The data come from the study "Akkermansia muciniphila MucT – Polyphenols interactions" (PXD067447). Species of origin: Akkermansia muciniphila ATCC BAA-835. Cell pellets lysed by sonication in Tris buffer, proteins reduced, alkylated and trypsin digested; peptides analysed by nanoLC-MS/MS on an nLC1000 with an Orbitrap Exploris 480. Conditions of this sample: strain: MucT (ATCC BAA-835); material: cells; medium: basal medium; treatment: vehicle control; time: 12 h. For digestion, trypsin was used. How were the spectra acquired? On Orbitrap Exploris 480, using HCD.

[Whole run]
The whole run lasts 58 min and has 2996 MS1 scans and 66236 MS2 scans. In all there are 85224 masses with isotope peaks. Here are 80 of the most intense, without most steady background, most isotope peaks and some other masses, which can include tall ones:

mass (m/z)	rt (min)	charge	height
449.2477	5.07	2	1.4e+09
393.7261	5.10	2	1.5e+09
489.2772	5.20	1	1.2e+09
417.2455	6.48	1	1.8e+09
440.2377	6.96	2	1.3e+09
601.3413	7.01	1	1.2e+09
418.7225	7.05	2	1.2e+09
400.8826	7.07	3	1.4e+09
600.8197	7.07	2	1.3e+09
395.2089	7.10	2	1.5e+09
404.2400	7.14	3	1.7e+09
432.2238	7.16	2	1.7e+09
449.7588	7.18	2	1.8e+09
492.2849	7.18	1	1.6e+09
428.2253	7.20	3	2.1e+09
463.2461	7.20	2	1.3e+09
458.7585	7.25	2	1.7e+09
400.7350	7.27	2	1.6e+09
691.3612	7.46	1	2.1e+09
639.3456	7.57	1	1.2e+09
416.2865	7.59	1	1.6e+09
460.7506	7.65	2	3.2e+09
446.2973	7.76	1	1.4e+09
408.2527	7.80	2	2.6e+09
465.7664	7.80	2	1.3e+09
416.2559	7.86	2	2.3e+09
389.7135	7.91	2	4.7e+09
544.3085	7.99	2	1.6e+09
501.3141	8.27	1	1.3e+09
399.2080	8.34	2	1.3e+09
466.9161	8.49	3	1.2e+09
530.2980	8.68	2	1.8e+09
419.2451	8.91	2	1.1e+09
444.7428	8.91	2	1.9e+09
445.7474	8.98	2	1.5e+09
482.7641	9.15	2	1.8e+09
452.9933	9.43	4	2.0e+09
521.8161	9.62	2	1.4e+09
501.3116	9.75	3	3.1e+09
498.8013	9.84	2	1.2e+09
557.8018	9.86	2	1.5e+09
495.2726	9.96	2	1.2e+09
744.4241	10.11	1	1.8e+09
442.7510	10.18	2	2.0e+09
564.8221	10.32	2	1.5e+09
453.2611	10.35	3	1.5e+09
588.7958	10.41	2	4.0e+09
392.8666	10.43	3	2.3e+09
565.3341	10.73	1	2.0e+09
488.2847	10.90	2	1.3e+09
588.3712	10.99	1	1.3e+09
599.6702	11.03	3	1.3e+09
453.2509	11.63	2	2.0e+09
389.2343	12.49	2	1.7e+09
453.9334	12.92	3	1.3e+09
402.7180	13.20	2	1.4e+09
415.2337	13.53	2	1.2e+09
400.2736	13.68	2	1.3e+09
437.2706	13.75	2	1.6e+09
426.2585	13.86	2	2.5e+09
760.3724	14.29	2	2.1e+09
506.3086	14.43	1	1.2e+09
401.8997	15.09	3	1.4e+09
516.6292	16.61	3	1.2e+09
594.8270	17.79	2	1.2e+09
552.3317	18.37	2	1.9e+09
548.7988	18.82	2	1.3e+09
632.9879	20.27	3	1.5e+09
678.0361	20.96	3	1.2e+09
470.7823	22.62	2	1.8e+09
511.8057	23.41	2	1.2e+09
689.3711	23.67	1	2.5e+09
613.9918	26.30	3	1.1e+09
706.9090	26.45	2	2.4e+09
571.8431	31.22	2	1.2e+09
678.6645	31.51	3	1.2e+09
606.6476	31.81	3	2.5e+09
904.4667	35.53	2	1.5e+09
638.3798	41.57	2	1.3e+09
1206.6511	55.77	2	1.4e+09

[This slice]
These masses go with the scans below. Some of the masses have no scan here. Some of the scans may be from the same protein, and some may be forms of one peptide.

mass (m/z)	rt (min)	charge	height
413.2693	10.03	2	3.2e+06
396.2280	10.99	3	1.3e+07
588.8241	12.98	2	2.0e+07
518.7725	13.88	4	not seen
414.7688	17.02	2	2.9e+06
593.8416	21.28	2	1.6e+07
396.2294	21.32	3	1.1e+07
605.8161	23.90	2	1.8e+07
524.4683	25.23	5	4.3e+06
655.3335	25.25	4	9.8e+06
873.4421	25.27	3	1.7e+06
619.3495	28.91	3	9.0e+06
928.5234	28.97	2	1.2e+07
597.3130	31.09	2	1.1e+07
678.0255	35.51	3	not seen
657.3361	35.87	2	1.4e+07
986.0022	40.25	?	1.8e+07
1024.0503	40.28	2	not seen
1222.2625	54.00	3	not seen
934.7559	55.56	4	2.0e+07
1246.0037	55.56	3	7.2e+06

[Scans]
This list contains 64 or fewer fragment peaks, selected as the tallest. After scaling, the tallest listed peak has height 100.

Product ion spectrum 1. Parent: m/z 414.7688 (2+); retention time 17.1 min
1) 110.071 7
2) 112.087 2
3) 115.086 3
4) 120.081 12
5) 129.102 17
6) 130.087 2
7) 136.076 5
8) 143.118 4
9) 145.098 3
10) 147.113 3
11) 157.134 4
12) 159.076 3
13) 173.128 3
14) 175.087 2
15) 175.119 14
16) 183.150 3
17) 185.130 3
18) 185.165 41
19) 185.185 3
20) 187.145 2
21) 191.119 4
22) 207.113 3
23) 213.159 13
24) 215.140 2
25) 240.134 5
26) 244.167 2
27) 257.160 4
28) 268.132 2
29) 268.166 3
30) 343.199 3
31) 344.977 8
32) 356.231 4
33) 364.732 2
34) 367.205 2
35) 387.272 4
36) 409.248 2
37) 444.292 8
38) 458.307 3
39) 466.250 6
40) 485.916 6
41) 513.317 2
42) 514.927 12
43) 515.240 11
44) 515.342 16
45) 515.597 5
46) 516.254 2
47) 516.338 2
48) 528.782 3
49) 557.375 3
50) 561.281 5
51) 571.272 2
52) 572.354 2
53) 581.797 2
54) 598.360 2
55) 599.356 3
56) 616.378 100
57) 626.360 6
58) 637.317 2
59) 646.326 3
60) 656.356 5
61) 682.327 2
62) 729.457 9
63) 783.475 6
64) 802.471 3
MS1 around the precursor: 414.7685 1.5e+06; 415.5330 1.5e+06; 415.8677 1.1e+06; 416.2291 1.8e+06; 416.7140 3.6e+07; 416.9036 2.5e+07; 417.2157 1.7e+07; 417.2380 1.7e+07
Annotation: 616.378 = y(6)+ | 185.165 = a(2)+ | 175.119 = y(1)+ | 213.159 = b(2)+ | 729.457 = y(7)+ | 157.134 = internal AI-CO | 356.231 = y(7)-H2O++ | 387.272 = y(3)+ | 257.160 = y(2)-NH3+ | 343.199 = internal ITGA | 185.130 = internal AI | 159.076 = internal TG | 458.307 = y(4)+ | 598.360 = y(6)-H2O+ | 215.140 = internal IT | 187.145 = internal IT-CO | 112.087 = immonium R-NH3
Proposed peptide: VITGAIVR
Certainty: 95%
Source protein: L-glutamate gamma-semialdehyde dehydrogenase (Amuc_2066, B2UPA5)

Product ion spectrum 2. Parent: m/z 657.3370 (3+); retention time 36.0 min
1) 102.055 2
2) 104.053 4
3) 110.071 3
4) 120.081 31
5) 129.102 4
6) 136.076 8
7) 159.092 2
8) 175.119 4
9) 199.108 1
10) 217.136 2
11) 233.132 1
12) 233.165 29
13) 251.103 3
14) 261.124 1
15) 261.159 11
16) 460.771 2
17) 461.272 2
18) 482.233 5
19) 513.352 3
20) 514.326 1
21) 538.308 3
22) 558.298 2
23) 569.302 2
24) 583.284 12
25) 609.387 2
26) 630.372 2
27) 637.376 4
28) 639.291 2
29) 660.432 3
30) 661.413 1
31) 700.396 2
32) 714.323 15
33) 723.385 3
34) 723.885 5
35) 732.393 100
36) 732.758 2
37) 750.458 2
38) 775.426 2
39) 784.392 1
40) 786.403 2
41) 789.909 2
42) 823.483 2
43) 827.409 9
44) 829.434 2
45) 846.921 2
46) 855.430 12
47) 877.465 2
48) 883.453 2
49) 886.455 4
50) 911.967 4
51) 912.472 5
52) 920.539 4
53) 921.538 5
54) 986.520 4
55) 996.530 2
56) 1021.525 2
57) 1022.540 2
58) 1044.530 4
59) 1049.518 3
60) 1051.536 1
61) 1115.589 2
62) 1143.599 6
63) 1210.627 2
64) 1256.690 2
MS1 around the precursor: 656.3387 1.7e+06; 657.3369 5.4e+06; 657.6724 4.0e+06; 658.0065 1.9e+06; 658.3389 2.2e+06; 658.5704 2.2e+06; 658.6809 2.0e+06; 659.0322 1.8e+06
Annotation: 732.393 = y(13)++ | 120.081 = immonium F | 233.165 = a(2)+ | 714.323 = y(6)+ | 583.284 = y(5)+ | 855.430 = y(15)++ | 261.159 = b(2)+ | 827.409 = y(7)+ | 136.076 = immonium Y | 1143.599 = b(10)+ | 482.233 = y(4)+ | 723.885 = y(13)-NH3++ | 912.472 = y(16)++ isotope | 104.053 = immonium M | 637.376 = internal PRLNGV | 911.967 = y(16)++ | 175.119 = y(1)+ | 1044.530 = b(9)+ | 251.103 = internal SY | 723.385 = y(13)-H2O++ | 538.308 = internal PRLNG | 1256.690 = b(11)+ | 789.909 = y(14)++ | 846.921 = y(15)-NH3++ | 1210.627 = y(11)+
Proposed peptide: FLMDPRLNGVIMTGSYR
Certainty: 99%
Source protein: L-glutamate gamma-semialdehyde dehydrogenase (Amuc_2066, B2UPA5)

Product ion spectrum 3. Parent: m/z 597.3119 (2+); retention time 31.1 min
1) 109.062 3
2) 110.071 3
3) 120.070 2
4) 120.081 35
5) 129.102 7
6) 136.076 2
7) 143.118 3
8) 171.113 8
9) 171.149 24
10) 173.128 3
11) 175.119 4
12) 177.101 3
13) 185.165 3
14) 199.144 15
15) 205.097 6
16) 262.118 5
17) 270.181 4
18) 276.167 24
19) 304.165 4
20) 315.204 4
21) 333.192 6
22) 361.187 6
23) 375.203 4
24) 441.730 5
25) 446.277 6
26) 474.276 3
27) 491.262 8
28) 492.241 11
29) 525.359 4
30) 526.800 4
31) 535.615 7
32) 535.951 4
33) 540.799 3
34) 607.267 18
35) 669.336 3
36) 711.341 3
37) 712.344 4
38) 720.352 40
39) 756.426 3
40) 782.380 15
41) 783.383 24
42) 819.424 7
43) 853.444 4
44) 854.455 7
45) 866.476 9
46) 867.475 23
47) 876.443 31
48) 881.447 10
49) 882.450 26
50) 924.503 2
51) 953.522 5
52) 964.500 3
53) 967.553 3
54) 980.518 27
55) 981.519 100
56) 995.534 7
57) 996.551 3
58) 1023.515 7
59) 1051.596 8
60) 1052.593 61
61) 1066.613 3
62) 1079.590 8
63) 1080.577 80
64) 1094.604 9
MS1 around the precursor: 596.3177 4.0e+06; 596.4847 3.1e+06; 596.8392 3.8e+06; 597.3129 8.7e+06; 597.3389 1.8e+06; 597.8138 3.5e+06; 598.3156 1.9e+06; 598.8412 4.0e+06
Annotation: 720.352 = y(6)+ | 120.081 = immonium F | 876.443 = y(8)+ | 276.167 = y(2)+ | 607.267 = y(5)+ | 492.241 = y(4)+ | 171.113 = b(2)+ | 819.424 = y(7)+ | 1023.515 = y(9)+ | 446.277 = a(5)+ | 361.187 = internal GFGV | 262.118 = internal GFG | 375.203 = b(4)+ | 270.181 = internal GVL | 175.119 = y(1)+ | 304.165 = internal FGV | 143.118 = a(2)+ | 474.276 = b(5)+
Proposed peptide: IGFGVLDTDTR
Certainty: 99%
Source protein: Phosphodiesterase, MJ0936 family (Amuc_0099, B2ULQ0)

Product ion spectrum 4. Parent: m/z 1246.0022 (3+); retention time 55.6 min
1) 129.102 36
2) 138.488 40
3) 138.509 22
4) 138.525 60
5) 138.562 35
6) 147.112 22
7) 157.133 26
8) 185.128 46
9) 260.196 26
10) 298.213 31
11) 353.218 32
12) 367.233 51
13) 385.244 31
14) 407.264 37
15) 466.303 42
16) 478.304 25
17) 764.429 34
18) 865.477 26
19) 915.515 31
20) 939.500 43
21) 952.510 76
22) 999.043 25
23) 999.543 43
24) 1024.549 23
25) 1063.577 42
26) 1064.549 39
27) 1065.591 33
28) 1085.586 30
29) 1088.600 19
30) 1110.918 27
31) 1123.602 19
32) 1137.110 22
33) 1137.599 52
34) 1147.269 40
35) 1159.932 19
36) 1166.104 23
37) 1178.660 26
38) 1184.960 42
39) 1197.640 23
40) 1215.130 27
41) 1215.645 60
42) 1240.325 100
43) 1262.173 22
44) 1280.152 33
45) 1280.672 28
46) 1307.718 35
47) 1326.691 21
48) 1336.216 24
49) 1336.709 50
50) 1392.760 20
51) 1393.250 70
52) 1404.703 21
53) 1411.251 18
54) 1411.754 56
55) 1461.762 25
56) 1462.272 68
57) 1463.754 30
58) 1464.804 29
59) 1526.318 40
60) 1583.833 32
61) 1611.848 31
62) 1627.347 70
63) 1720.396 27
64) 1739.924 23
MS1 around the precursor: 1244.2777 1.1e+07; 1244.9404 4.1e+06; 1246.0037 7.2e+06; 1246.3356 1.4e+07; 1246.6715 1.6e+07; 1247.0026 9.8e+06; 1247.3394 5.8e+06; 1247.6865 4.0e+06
Annotation: 1240.325 = precursor-NH3+++ | 952.510 = y(10)+ | 1462.272 = y(28)++ isotope | 1411.754 = y(27)++ isotope | 367.233 = b(4)-H2O+ | 1336.709 = b(25)++ isotope | 185.128 = b(2)+ | 999.543 = b(19)++ isotope | 466.303 = b(5)-H2O+ | 407.264 = y(3)+ | 129.102 = y(1)-H2O+ | 1307.718 = y(13)+ | 764.429 = y(8)+ | 1065.591 = y(11)+ | 915.515 = b(9)+ | 385.244 = b(4)+ | 298.213 = b(3)+ | 1215.130 = b(23)++ | 865.477 = y(9)+ | 157.133 = a(2)+ | 260.196 = y(2)+ | 1178.660 = y(12)+ | 999.043 = b(19)++ | 1461.762 = y(28)++ | 478.304 = y(4)+ | 1336.216 = b(25)++ | 1739.924 = y(17)+ | 1197.640 = b(12)-NH3+ | 147.112 = y(1)+ | 1137.110 = b(21)++ | 1326.691 = b(13)-NH3+ | 1392.760 = b(26)++ | 1123.602 = y(22)++ | 1411.251 = y(27)++
Proposed peptide: ALISVSDKTGLEEFAKGLHEFGVELISTGGTAAFLK
Certainty: 99%
Source protein: Bifunctional purine biosynthesis protein PurH (purH, B2URE6)

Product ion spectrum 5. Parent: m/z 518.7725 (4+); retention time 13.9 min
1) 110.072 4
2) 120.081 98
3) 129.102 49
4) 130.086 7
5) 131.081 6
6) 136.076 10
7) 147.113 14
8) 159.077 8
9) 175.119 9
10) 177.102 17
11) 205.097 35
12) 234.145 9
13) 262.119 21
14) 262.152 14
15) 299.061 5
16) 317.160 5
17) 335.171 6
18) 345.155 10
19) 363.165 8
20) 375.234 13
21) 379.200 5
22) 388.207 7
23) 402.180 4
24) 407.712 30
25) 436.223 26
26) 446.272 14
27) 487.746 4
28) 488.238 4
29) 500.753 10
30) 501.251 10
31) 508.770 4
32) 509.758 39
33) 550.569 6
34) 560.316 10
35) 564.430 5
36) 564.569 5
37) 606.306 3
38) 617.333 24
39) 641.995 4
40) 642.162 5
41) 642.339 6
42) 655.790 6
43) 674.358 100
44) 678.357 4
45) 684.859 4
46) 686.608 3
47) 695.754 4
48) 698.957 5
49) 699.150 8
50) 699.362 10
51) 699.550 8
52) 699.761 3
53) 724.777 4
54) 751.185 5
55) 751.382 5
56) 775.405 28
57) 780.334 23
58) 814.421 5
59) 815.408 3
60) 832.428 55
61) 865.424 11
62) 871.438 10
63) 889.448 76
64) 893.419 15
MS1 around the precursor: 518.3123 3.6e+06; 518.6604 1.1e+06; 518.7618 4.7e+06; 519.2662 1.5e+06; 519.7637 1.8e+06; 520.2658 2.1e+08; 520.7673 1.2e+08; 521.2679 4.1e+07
Annotation: none made
Proposed peptide: none found

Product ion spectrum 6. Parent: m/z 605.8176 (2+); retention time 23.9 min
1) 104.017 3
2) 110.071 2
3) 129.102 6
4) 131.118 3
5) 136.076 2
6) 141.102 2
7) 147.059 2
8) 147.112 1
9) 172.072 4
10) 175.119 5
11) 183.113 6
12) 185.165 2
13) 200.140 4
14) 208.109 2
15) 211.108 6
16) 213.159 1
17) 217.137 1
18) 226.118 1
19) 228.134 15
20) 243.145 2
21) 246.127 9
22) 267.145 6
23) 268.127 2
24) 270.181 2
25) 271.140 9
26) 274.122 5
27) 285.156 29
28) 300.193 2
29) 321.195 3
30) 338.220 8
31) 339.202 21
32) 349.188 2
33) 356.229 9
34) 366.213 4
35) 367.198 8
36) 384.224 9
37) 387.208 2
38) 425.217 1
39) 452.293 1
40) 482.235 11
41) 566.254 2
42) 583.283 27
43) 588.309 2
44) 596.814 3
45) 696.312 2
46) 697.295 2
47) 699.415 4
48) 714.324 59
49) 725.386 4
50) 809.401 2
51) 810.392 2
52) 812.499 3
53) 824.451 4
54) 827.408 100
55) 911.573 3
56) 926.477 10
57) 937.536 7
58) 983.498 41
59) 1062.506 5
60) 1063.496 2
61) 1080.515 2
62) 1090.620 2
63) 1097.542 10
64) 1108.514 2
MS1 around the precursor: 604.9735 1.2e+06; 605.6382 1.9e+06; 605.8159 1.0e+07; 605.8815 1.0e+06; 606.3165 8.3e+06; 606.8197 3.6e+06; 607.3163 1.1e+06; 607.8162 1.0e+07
Relative to scan 2, the neutral mass is about 759.37 Da lighter. Recurring here: that scan's y(1)+, y(4)+, y(5)+, y(6)+ and y(7)+. Shifted by that mass: that scan's b(9)+ to 285.156 (b(3)+ here), b(10)+ to 384.224 (b(4)+ here).
Annotation: 827.408 = y(7)+ | 714.324 = y(6)+ | 983.498 = y(9)+ | 285.156 = b(3)+ | 583.283 = y(5)+ | 228.134 = b(2)+ | 482.235 = y(4)+ | 926.477 = y(8)+ | 1097.542 = y(10)+ | 356.229 = a(4)+ | 384.224 = b(4)+ | 271.140 = internal NGV | 367.198 = b(4)-NH3+ | 267.145 = b(3)-H2O+ | 211.108 = b(2)-NH3+ | 175.119 = y(1)+ | 172.072 = internal NG | 366.213 = b(4)-H2O+ | 200.140 = a(2)+ | 596.814 = precursor-H2O++ | 809.401 = y(7)-H2O+ | 136.076 = immonium Y | 696.312 = y(6)-H2O+ | 185.165 = internal VI-CO | 697.295 = y(6)-NH3+ | 270.181 = internal GVI | 1080.515 = y(10)-NH3+ | 566.254 = y(5)-NH3+ | 268.127 = b(3)-NH3+ | 425.217 = y(3)+ | 213.159 = internal VI
Proposed peptide: LNGVIMTGSYR
Certainty: 99%
Source protein: L-glutamate gamma-semialdehyde dehydrogenase (Amuc_2066, B2UPA5)

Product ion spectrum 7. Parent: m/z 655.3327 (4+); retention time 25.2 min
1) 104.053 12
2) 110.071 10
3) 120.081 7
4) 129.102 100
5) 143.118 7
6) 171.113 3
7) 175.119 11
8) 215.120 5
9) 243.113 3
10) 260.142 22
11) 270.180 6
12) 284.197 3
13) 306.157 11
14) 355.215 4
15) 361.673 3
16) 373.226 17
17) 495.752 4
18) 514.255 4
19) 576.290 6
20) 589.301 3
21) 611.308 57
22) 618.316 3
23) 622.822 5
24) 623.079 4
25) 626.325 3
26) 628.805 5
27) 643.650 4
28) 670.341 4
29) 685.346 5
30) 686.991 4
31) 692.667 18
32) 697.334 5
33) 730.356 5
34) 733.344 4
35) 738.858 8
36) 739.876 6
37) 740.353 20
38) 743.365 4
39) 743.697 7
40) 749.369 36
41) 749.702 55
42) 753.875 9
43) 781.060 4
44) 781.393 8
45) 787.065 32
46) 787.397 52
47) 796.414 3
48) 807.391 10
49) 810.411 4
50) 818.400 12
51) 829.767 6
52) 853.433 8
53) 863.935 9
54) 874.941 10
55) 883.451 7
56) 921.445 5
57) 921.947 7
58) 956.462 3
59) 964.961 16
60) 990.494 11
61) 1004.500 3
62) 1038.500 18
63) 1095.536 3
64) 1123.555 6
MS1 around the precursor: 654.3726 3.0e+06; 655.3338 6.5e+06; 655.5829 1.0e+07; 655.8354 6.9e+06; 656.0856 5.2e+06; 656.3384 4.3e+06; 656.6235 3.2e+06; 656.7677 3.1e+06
Annotation: 611.308 = y(5)+ | 749.702 = y(19)+++ isotope | 787.397 = y(20)+++ isotope | 749.369 = y(19)+++ | 787.065 = y(20)+++ | 260.142 = b(2)+ | 740.353 = y(6)+ | 1038.500 = y(17)++ | 692.667 = y(17)+++ | 373.226 = b(3)+ | 964.961 = y(16)++ | 104.053 = immonium M | 175.119 = y(1)+ | 306.157 = y(5)++ | 990.494 = y(8)+ | 874.941 = b(15)-NH3++ | 807.391 = y(13)++ | 110.071 = immonium H | 863.935 = y(14)++ | 853.433 = y(7)+ | 738.858 = y(12)++ | 120.081 = immonium F | 921.947 = y(15)++ isotope | 143.118 = internal IG-CO | 883.451 = b(15)++ | 1123.555 = y(19)++ | 829.767 = y(21)+++ | 576.290 = y(14)+++ | 730.356 = y(18)+++ | 921.445 = y(15)++ | 514.255 = y(4)+ | 495.752 = y(8)++ | 355.215 = b(3)-H2O+ | 643.650 = y(16)+++ | 284.197 = internal IGI | 171.113 = internal IG | 361.673 = y(6)-H2O++ | 243.113 = b(2)-NH3+ | 589.301 = b(15)+++ | 1004.500 = b(17)++
Proposed peptide: MKIGIFSDLHNRTDHLEPAMHR
Certainty: 99%
Source protein: Phosphodiesterase, MJ0936 family (Amuc_0099, B2ULQ0)

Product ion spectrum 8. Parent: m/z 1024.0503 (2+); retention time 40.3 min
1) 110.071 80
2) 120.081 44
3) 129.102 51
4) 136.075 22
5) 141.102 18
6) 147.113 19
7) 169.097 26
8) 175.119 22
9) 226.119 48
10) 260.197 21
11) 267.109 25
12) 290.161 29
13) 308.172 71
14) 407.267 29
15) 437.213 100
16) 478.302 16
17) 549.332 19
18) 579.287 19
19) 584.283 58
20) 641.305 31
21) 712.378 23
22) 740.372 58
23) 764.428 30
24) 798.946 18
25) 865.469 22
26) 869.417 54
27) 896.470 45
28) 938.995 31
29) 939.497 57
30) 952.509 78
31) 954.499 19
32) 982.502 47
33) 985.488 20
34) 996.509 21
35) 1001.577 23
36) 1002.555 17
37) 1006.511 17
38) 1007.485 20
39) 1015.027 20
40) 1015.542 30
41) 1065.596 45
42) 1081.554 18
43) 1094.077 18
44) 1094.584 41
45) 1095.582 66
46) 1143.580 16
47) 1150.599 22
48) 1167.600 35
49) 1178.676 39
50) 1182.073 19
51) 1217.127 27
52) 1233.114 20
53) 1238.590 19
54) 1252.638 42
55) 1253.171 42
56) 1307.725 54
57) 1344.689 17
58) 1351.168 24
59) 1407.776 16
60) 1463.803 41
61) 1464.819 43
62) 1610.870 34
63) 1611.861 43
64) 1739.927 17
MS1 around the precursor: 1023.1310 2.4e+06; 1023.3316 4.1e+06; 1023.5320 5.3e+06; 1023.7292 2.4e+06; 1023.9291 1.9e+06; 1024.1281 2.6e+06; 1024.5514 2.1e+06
Compared with scan 4, the neutral mass is about 1688.90 Da lighter. The peaks in common include that scan's y(4)+, y(8)+, y(9)+, y(10)+, y(11)+, y(12)+, y(13)+ and y(17)+.
Annotation: 437.213 = b(4)+ | 110.071 = immonium H | 952.509 = y(10)+ | 308.172 = b(3)+ | 1095.582 = b(10)+ | 740.372 = b(7)+ | 584.283 = b(5)+ | 939.497 = y(18)++ isotope | 869.417 = b(8)+ | 1307.725 = y(13)+ | 129.102 = y(1)-H2O+ | 982.502 = b(9)+ | 1065.596 = y(11)+ | 120.081 = immonium F | 1464.819 = y(15)+ isotope | 1611.861 = y(16)+ isotope | 1463.803 = y(15)+ | 1178.676 = y(12)+ | 1610.870 = y(16)+ | 641.305 = b(6)+ | 938.995 = y(18)++ | 1015.542 = precursor-NH3++ | 764.428 = y(8)+ | 407.267 = y(3)+ | 290.161 = b(3)-H2O+ | 267.109 = internal HE | 712.378 = a(7)+ | 865.469 = y(9)+ | 260.197 = y(2)+ | 954.499 = a(9)+ | 147.113 = y(1)+ | 1739.927 = y(17)+ | 478.302 = y(4)+
Proposed peptide: GLHEFGVELISTGGTAAFLK
Certainty: 99%
Source protein: Bifunctional purine biosynthesis protein PurH (purH, B2URE6)

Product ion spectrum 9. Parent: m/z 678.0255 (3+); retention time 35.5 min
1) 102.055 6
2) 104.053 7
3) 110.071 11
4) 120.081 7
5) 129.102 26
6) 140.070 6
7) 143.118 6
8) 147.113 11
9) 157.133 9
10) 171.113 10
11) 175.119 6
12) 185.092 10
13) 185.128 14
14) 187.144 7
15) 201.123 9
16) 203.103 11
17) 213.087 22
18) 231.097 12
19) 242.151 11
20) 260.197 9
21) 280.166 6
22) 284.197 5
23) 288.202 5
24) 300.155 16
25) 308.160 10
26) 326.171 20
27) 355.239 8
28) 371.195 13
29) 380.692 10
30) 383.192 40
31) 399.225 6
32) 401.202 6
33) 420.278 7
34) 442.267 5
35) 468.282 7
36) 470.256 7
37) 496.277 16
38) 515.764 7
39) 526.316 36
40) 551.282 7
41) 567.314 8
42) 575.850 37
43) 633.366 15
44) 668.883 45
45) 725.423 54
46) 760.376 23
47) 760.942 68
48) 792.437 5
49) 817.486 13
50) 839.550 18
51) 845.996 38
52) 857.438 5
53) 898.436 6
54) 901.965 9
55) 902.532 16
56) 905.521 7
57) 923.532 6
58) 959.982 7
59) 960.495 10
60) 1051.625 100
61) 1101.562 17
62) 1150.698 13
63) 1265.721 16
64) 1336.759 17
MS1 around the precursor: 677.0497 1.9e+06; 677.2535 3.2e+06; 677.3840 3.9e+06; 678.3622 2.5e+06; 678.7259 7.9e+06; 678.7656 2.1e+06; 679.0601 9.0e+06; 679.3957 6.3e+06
Annotation: none made
Proposed peptide: none found

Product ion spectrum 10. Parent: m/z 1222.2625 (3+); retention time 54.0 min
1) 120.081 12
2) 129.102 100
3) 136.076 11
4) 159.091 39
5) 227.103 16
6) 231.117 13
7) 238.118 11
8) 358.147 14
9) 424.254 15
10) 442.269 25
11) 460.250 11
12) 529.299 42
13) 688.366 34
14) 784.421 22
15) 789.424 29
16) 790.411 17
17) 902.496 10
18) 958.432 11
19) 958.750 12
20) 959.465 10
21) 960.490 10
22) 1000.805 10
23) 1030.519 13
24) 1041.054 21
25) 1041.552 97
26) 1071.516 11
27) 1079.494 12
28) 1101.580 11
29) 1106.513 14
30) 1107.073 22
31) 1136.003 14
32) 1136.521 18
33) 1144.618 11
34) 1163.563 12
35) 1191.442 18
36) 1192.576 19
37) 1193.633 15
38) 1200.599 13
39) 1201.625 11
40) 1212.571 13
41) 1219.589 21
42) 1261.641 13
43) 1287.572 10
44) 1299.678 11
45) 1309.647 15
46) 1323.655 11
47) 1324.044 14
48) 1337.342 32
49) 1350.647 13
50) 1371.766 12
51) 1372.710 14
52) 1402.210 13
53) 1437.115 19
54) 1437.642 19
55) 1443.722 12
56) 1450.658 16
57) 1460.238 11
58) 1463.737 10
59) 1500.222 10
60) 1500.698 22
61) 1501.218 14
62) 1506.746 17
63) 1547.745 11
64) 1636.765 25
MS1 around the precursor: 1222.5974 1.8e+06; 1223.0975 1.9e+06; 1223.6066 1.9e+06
Annotation: none made
Proposed peptide: no reliable match

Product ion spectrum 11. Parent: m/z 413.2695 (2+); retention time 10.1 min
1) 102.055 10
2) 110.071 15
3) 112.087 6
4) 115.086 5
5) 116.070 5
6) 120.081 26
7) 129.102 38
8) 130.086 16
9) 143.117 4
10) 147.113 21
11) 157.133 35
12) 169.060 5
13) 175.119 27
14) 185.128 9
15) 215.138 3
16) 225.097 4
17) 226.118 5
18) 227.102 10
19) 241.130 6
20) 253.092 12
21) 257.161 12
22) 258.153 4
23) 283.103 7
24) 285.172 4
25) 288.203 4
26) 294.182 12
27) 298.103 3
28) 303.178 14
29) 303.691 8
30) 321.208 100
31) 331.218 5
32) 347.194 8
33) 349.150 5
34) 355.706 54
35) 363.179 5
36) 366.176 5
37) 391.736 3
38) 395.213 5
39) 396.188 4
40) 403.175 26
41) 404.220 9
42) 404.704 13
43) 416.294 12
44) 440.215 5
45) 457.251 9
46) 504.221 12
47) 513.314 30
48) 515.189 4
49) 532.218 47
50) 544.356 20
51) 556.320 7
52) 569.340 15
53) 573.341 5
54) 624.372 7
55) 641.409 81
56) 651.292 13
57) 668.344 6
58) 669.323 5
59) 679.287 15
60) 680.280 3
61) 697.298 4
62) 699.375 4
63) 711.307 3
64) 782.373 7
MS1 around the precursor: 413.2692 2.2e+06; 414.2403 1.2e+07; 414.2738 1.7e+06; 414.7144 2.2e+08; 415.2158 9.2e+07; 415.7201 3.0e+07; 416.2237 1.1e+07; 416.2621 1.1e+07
Annotation: 321.208 = y(5)++ | 641.409 = y(5)+ | 157.133 = a(2)+ | 175.119 = y(1)+ | 544.356 = y(4)+ | 416.294 = y(3)+ | 185.128 = b(2)+ | 112.087 = immonium R-NH3 | 288.203 = y(2)+
Proposed peptide: ALPQKLR
Certainty: 95%
Source protein: L-glutamate gamma-semialdehyde dehydrogenase (Amuc_2066, B2UPA5)

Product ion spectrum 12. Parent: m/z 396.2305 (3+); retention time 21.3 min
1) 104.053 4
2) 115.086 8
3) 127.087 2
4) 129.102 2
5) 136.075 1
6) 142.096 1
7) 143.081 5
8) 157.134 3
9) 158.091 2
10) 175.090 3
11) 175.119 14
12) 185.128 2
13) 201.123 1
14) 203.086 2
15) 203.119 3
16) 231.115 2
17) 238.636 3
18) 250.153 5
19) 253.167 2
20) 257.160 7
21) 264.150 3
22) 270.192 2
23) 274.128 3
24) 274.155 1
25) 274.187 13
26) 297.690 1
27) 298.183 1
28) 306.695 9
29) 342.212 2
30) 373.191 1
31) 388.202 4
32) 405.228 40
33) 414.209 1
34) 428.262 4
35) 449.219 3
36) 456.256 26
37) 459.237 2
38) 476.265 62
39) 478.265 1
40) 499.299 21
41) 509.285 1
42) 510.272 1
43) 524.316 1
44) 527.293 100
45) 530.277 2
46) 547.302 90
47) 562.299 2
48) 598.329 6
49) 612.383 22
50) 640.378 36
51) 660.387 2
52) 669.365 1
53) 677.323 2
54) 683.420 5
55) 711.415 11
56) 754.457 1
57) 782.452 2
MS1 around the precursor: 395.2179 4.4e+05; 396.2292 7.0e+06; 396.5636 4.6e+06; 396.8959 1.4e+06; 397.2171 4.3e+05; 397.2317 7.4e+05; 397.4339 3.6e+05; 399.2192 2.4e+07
Annotation: 527.293 = b(5)+ | 547.302 = y(5)+ | 476.265 = y(4)+ | 405.228 = y(3)+ | 640.378 = b(6)+ | 456.256 = b(4)+ | 612.383 = a(6)+ | 499.299 = a(5)+ | 175.119 = y(1)+ | 274.187 = y(2)+ | 711.415 = b(7)+ | 115.086 = internal AA-CO | 257.160 = y(2)-NH3+ | 143.081 = internal AA | 683.420 = a(7)+ | 104.053 = immonium M | 388.202 = y(3)-NH3+ | 428.262 = a(4)+ | 203.119 = y(3)++ | 157.134 = internal AI-CO | 264.150 = b(5)++ | 175.090 = internal AM-CO | 238.636 = y(4)++ | 782.452 = b(8)+ | 253.167 = b(2)-NH3+ | 203.086 = internal AM | 530.277 = y(5)-NH3+ | 158.091 = y(1)-NH3+ | 231.115 = internal MV | 127.087 = b(2)-NH3++ | 660.387 = y(6)+ | 185.128 = internal AI | 270.192 = b(2)+ | 459.237 = y(4)-NH3+ | 510.272 = b(5)-NH3+ | 754.457 = a(8)+ | 274.155 = y(5)++ | 414.209 = internal RGEA | 509.285 = b(5)-H2O+ | 373.191 = internal AAMV
Proposed peptide: IRGEAIAAMVR
Certainty: 99%
Source protein: L-glutamate gamma-semialdehyde dehydrogenase (Amuc_2066, B2UPA5)

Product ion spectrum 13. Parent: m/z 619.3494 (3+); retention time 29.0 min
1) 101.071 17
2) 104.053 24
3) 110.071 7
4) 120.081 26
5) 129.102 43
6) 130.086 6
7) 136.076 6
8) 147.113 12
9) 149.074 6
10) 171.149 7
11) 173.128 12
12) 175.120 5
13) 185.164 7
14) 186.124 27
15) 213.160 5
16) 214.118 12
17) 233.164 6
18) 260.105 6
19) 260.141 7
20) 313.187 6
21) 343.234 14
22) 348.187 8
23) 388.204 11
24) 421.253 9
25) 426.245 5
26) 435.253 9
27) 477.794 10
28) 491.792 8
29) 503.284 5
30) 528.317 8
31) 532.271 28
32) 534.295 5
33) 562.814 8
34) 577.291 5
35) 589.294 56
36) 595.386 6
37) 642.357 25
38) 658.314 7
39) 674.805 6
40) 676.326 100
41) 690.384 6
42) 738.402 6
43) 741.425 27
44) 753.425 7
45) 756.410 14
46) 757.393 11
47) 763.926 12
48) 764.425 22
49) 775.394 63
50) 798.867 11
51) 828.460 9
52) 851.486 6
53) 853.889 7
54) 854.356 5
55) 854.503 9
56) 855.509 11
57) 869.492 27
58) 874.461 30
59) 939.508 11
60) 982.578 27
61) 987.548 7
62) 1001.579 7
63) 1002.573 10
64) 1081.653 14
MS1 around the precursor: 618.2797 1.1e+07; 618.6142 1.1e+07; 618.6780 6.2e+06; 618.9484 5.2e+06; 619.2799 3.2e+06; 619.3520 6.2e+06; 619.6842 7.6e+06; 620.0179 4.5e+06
Annotation: 676.326 = y(8)+ | 775.394 = y(9)+ | 589.294 = y(7)+ | 129.102 = y(1)-H2O+ | 874.461 = y(10)+ | 532.271 = y(6)+ | 869.492 = b(8)+ | 186.124 = y(2)-H2O+ | 982.578 = b(9)+ | 104.053 = immonium M | 101.071 = immonium Q | 1081.653 = b(10)+ | 756.410 = b(7)+ | 147.113 = y(1)+ | 757.393 = y(9)-H2O+ | 388.204 = b(3)+ | 435.253 = b(8)++ | 348.187 = y(4)+ | 491.792 = b(9)++ | 260.141 = b(2)+ | 185.164 = internal LV-CO | 987.548 = y(11)+ | 658.314 = y(8)-H2O+ | 130.086 = y(1)-NH3+ | 595.386 = internal PLGTLL | 738.402 = b(7)-H2O+ | 851.486 = b(8)-H2O+ | 426.245 = b(8)-H2O++ | 213.160 = internal LV
Proposed peptide: MKQPLGTLLVVSGPSGSGK
Certainty: 99%
Source protein: Guanylate kinase (Amuc_1489, B2UL38)

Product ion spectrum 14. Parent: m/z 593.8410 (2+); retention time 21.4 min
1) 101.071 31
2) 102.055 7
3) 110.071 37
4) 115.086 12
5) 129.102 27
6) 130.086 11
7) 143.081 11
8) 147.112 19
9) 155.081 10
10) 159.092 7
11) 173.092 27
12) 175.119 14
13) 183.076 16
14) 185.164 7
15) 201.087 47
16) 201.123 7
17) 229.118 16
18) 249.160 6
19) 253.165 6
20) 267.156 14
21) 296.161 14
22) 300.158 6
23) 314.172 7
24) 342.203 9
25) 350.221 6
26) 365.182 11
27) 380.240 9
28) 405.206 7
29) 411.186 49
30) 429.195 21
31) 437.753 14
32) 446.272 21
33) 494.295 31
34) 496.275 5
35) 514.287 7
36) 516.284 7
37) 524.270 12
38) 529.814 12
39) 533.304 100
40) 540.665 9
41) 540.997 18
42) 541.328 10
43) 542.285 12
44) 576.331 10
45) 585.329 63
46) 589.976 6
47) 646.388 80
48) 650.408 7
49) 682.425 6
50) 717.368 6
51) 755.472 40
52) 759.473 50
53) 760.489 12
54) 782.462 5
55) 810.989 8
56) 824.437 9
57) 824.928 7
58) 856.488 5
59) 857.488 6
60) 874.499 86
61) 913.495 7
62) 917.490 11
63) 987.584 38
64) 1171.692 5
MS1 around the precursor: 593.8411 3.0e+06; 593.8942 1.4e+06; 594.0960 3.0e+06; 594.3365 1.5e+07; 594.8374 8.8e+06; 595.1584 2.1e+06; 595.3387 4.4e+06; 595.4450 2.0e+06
Annotation: 585.329 = precursor-NH3++ | 175.119 = y(1)+ | 917.490 = y(9)+ | 913.495 = b(9)+ | 102.055 = immonium E | 253.165 = b(2)-NH3+ | 782.462 = b(8)+
Proposed peptide: IRGEAIAAMVR
Certainty: 90%
Source protein: L-glutamate gamma-semialdehyde dehydrogenase (Amuc_2066, B2UPA5)

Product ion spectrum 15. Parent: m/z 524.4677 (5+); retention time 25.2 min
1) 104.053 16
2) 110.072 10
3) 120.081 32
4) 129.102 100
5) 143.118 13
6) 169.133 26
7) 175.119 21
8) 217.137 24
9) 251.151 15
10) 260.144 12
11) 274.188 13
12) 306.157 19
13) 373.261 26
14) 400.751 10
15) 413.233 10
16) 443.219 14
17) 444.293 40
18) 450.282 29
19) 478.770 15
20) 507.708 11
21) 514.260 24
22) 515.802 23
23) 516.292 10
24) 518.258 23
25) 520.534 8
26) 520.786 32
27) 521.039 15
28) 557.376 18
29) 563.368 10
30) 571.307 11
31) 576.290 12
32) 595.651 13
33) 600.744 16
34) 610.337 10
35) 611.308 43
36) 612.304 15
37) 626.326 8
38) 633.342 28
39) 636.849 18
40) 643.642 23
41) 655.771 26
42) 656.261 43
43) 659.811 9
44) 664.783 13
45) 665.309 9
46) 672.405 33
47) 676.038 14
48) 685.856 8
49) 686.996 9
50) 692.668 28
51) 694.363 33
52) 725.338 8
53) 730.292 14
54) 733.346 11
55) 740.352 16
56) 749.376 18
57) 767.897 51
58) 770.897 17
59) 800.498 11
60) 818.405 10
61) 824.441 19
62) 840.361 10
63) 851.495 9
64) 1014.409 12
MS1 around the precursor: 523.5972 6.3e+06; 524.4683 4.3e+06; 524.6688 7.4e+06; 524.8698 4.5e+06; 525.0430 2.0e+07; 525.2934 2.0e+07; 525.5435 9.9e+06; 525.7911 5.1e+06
The same neutral mass as scan 7, in a different charge state and at about the same time. The peaks in common include scan 7's y(4)+, y(5)+, y(5)++, y(6)+, y(14)+++, y(16)+++, y(17)+++ and y(19)+++.
Annotation: 611.308 = y(5)+ | 120.081 = immonium F | 692.668 = y(17)+++ | 514.260 = y(4)+ | 643.642 = y(16)+++ | 175.119 = y(1)+ | 306.157 = y(5)++ | 749.376 = y(19)+++ | 740.352 = y(6)+ | 104.053 = immonium M | 443.219 = y(3)+ | 576.290 = y(14)+++ | 260.144 = b(2)+ | 110.072 = immonium H
Proposed peptide: MKIGIFSDLHNRTDHLEPAMHR
Certainty: 90%
Source protein: Phosphodiesterase, MJ0936 family (Amuc_0099, B2ULQ0)
Probably co-isolated: AKLHIFDNQTEKDLAVVR, 4+, precursor 525.04. Ions: 274.188 = y(2)+ | 444.293 = y(4)+ | 450.282 = b(4)+ | 557.376 = y(5)+ | 563.368 = b(5)+ | 672.405 = y(6)+ | 800.498 = y(7)+

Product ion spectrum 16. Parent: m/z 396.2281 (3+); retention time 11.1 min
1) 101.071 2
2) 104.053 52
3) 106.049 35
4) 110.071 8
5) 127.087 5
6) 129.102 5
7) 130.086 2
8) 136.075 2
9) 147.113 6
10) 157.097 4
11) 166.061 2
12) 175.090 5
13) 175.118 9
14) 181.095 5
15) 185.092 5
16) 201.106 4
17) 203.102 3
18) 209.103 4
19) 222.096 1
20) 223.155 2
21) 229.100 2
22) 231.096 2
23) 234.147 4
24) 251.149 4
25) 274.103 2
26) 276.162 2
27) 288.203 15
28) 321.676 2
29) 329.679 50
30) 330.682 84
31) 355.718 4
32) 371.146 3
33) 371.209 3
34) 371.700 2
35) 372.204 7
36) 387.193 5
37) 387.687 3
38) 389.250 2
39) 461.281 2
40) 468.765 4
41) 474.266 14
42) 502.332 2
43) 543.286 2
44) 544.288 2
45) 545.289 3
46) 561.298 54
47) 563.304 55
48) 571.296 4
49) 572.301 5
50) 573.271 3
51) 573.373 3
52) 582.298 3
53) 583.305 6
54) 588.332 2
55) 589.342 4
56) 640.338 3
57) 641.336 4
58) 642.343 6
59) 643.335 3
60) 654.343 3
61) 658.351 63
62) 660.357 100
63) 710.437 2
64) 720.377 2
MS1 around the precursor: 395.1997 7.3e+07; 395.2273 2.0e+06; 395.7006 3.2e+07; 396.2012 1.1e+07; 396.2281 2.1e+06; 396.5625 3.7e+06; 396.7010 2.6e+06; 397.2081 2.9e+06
Annotation: 175.118 = y(1)+ | 110.071 = immonium H | 251.149 = b(2)+ | 468.765 = y(8)++ | 355.718 = y(6)++ | 573.373 = y(5)+ | 389.250 = y(3)+ | 502.332 = y(4)+ | 223.155 = a(2)+
Proposed peptide: LHPEHALITR
Certainty: 80%
Lower-ranked matches: LHPEHAIITR (confidence 10%)
The sequence fits with Ile and with Leu.
Source protein: Phosphodiesterase, MJ0936 family (Amuc_0099, B2ULQ0)

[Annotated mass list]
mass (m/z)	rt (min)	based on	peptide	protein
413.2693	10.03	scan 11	ALPQKLR	L-glutamate gamma-semialdehyde dehydrogenase (B2UPA5)
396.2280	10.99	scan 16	LHPEHALITR (I or L uncertain)	Phosphodiesterase, MJ0936 family (B2ULQ0)
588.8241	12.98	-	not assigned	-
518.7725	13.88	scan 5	not assigned	-
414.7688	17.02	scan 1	VITGAIVR	L-glutamate gamma-semialdehyde dehydrogenase (B2UPA5)
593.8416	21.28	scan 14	IRGEAIAAMVR	L-glutamate gamma-semialdehyde dehydrogenase (B2UPA5)
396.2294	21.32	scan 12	IRGEAIAAMVR	L-glutamate gamma-semialdehyde dehydrogenase (B2UPA5)
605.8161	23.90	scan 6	LNGVIMTGSYR	L-glutamate gamma-semialdehyde dehydrogenase (B2UPA5)
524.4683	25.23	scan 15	MKIGIFSDLHNRTDHLEPAMHR	Phosphodiesterase, MJ0936 family (B2ULQ0)
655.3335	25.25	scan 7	MKIGIFSDLHNRTDHLEPAMHR	Phosphodiesterase, MJ0936 family (B2ULQ0)
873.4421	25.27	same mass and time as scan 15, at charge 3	MKIGIFSDLHNRTDHLEPAMHR	Phosphodiesterase, MJ0936 family (B2ULQ0)
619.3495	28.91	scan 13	MKQPLGTLLVVSGPSGSGK	Guanylate kinase (B2UL38)
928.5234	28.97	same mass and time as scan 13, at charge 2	MKQPLGTLLVVSGPSGSGK	Guanylate kinase (B2UL38)
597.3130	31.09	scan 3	IGFGVLDTDTR	Phosphodiesterase, MJ0936 family (B2ULQ0)
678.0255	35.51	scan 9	not assigned	-
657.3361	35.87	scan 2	FLMDPRLNGVIMTGSYR	L-glutamate gamma-semialdehyde dehydrogenase (B2UPA5)
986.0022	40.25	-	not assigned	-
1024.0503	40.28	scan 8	GLHEFGVELISTGGTAAFLK	purH
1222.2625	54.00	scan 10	not assigned	-
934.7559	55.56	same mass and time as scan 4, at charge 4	ALISVSDKTGLEEFAKGLHEFGVELISTGGTAAFLK	purH
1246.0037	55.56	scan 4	ALISVSDKTGLEEFAKGLHEFGVELISTGGTAAFLK	purH

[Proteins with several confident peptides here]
- Scans 1, 2, 6, 11, 12 and 14: 5 peptides of L-glutamate gamma-semialdehyde dehydrogenase (Amuc_2066, B2UPA5). These scans cover residues 605-615, 729-745, 950-957 and 991-997 of its 1193 residues.
- Scans 3, 7, 15 and 16: 3 peptides of Phosphodiesterase, MJ0936 family (Amuc_0099, B2ULQ0). These scans cover residues 1-22, 81-90 and 147-157 of its 169 residues.
- Scans 4 and 8: 2 peptides of Bifunctional purine biosynthesis protein PurH (purH, B2URE6). These scans cover residues 6-41 of its 515 residues.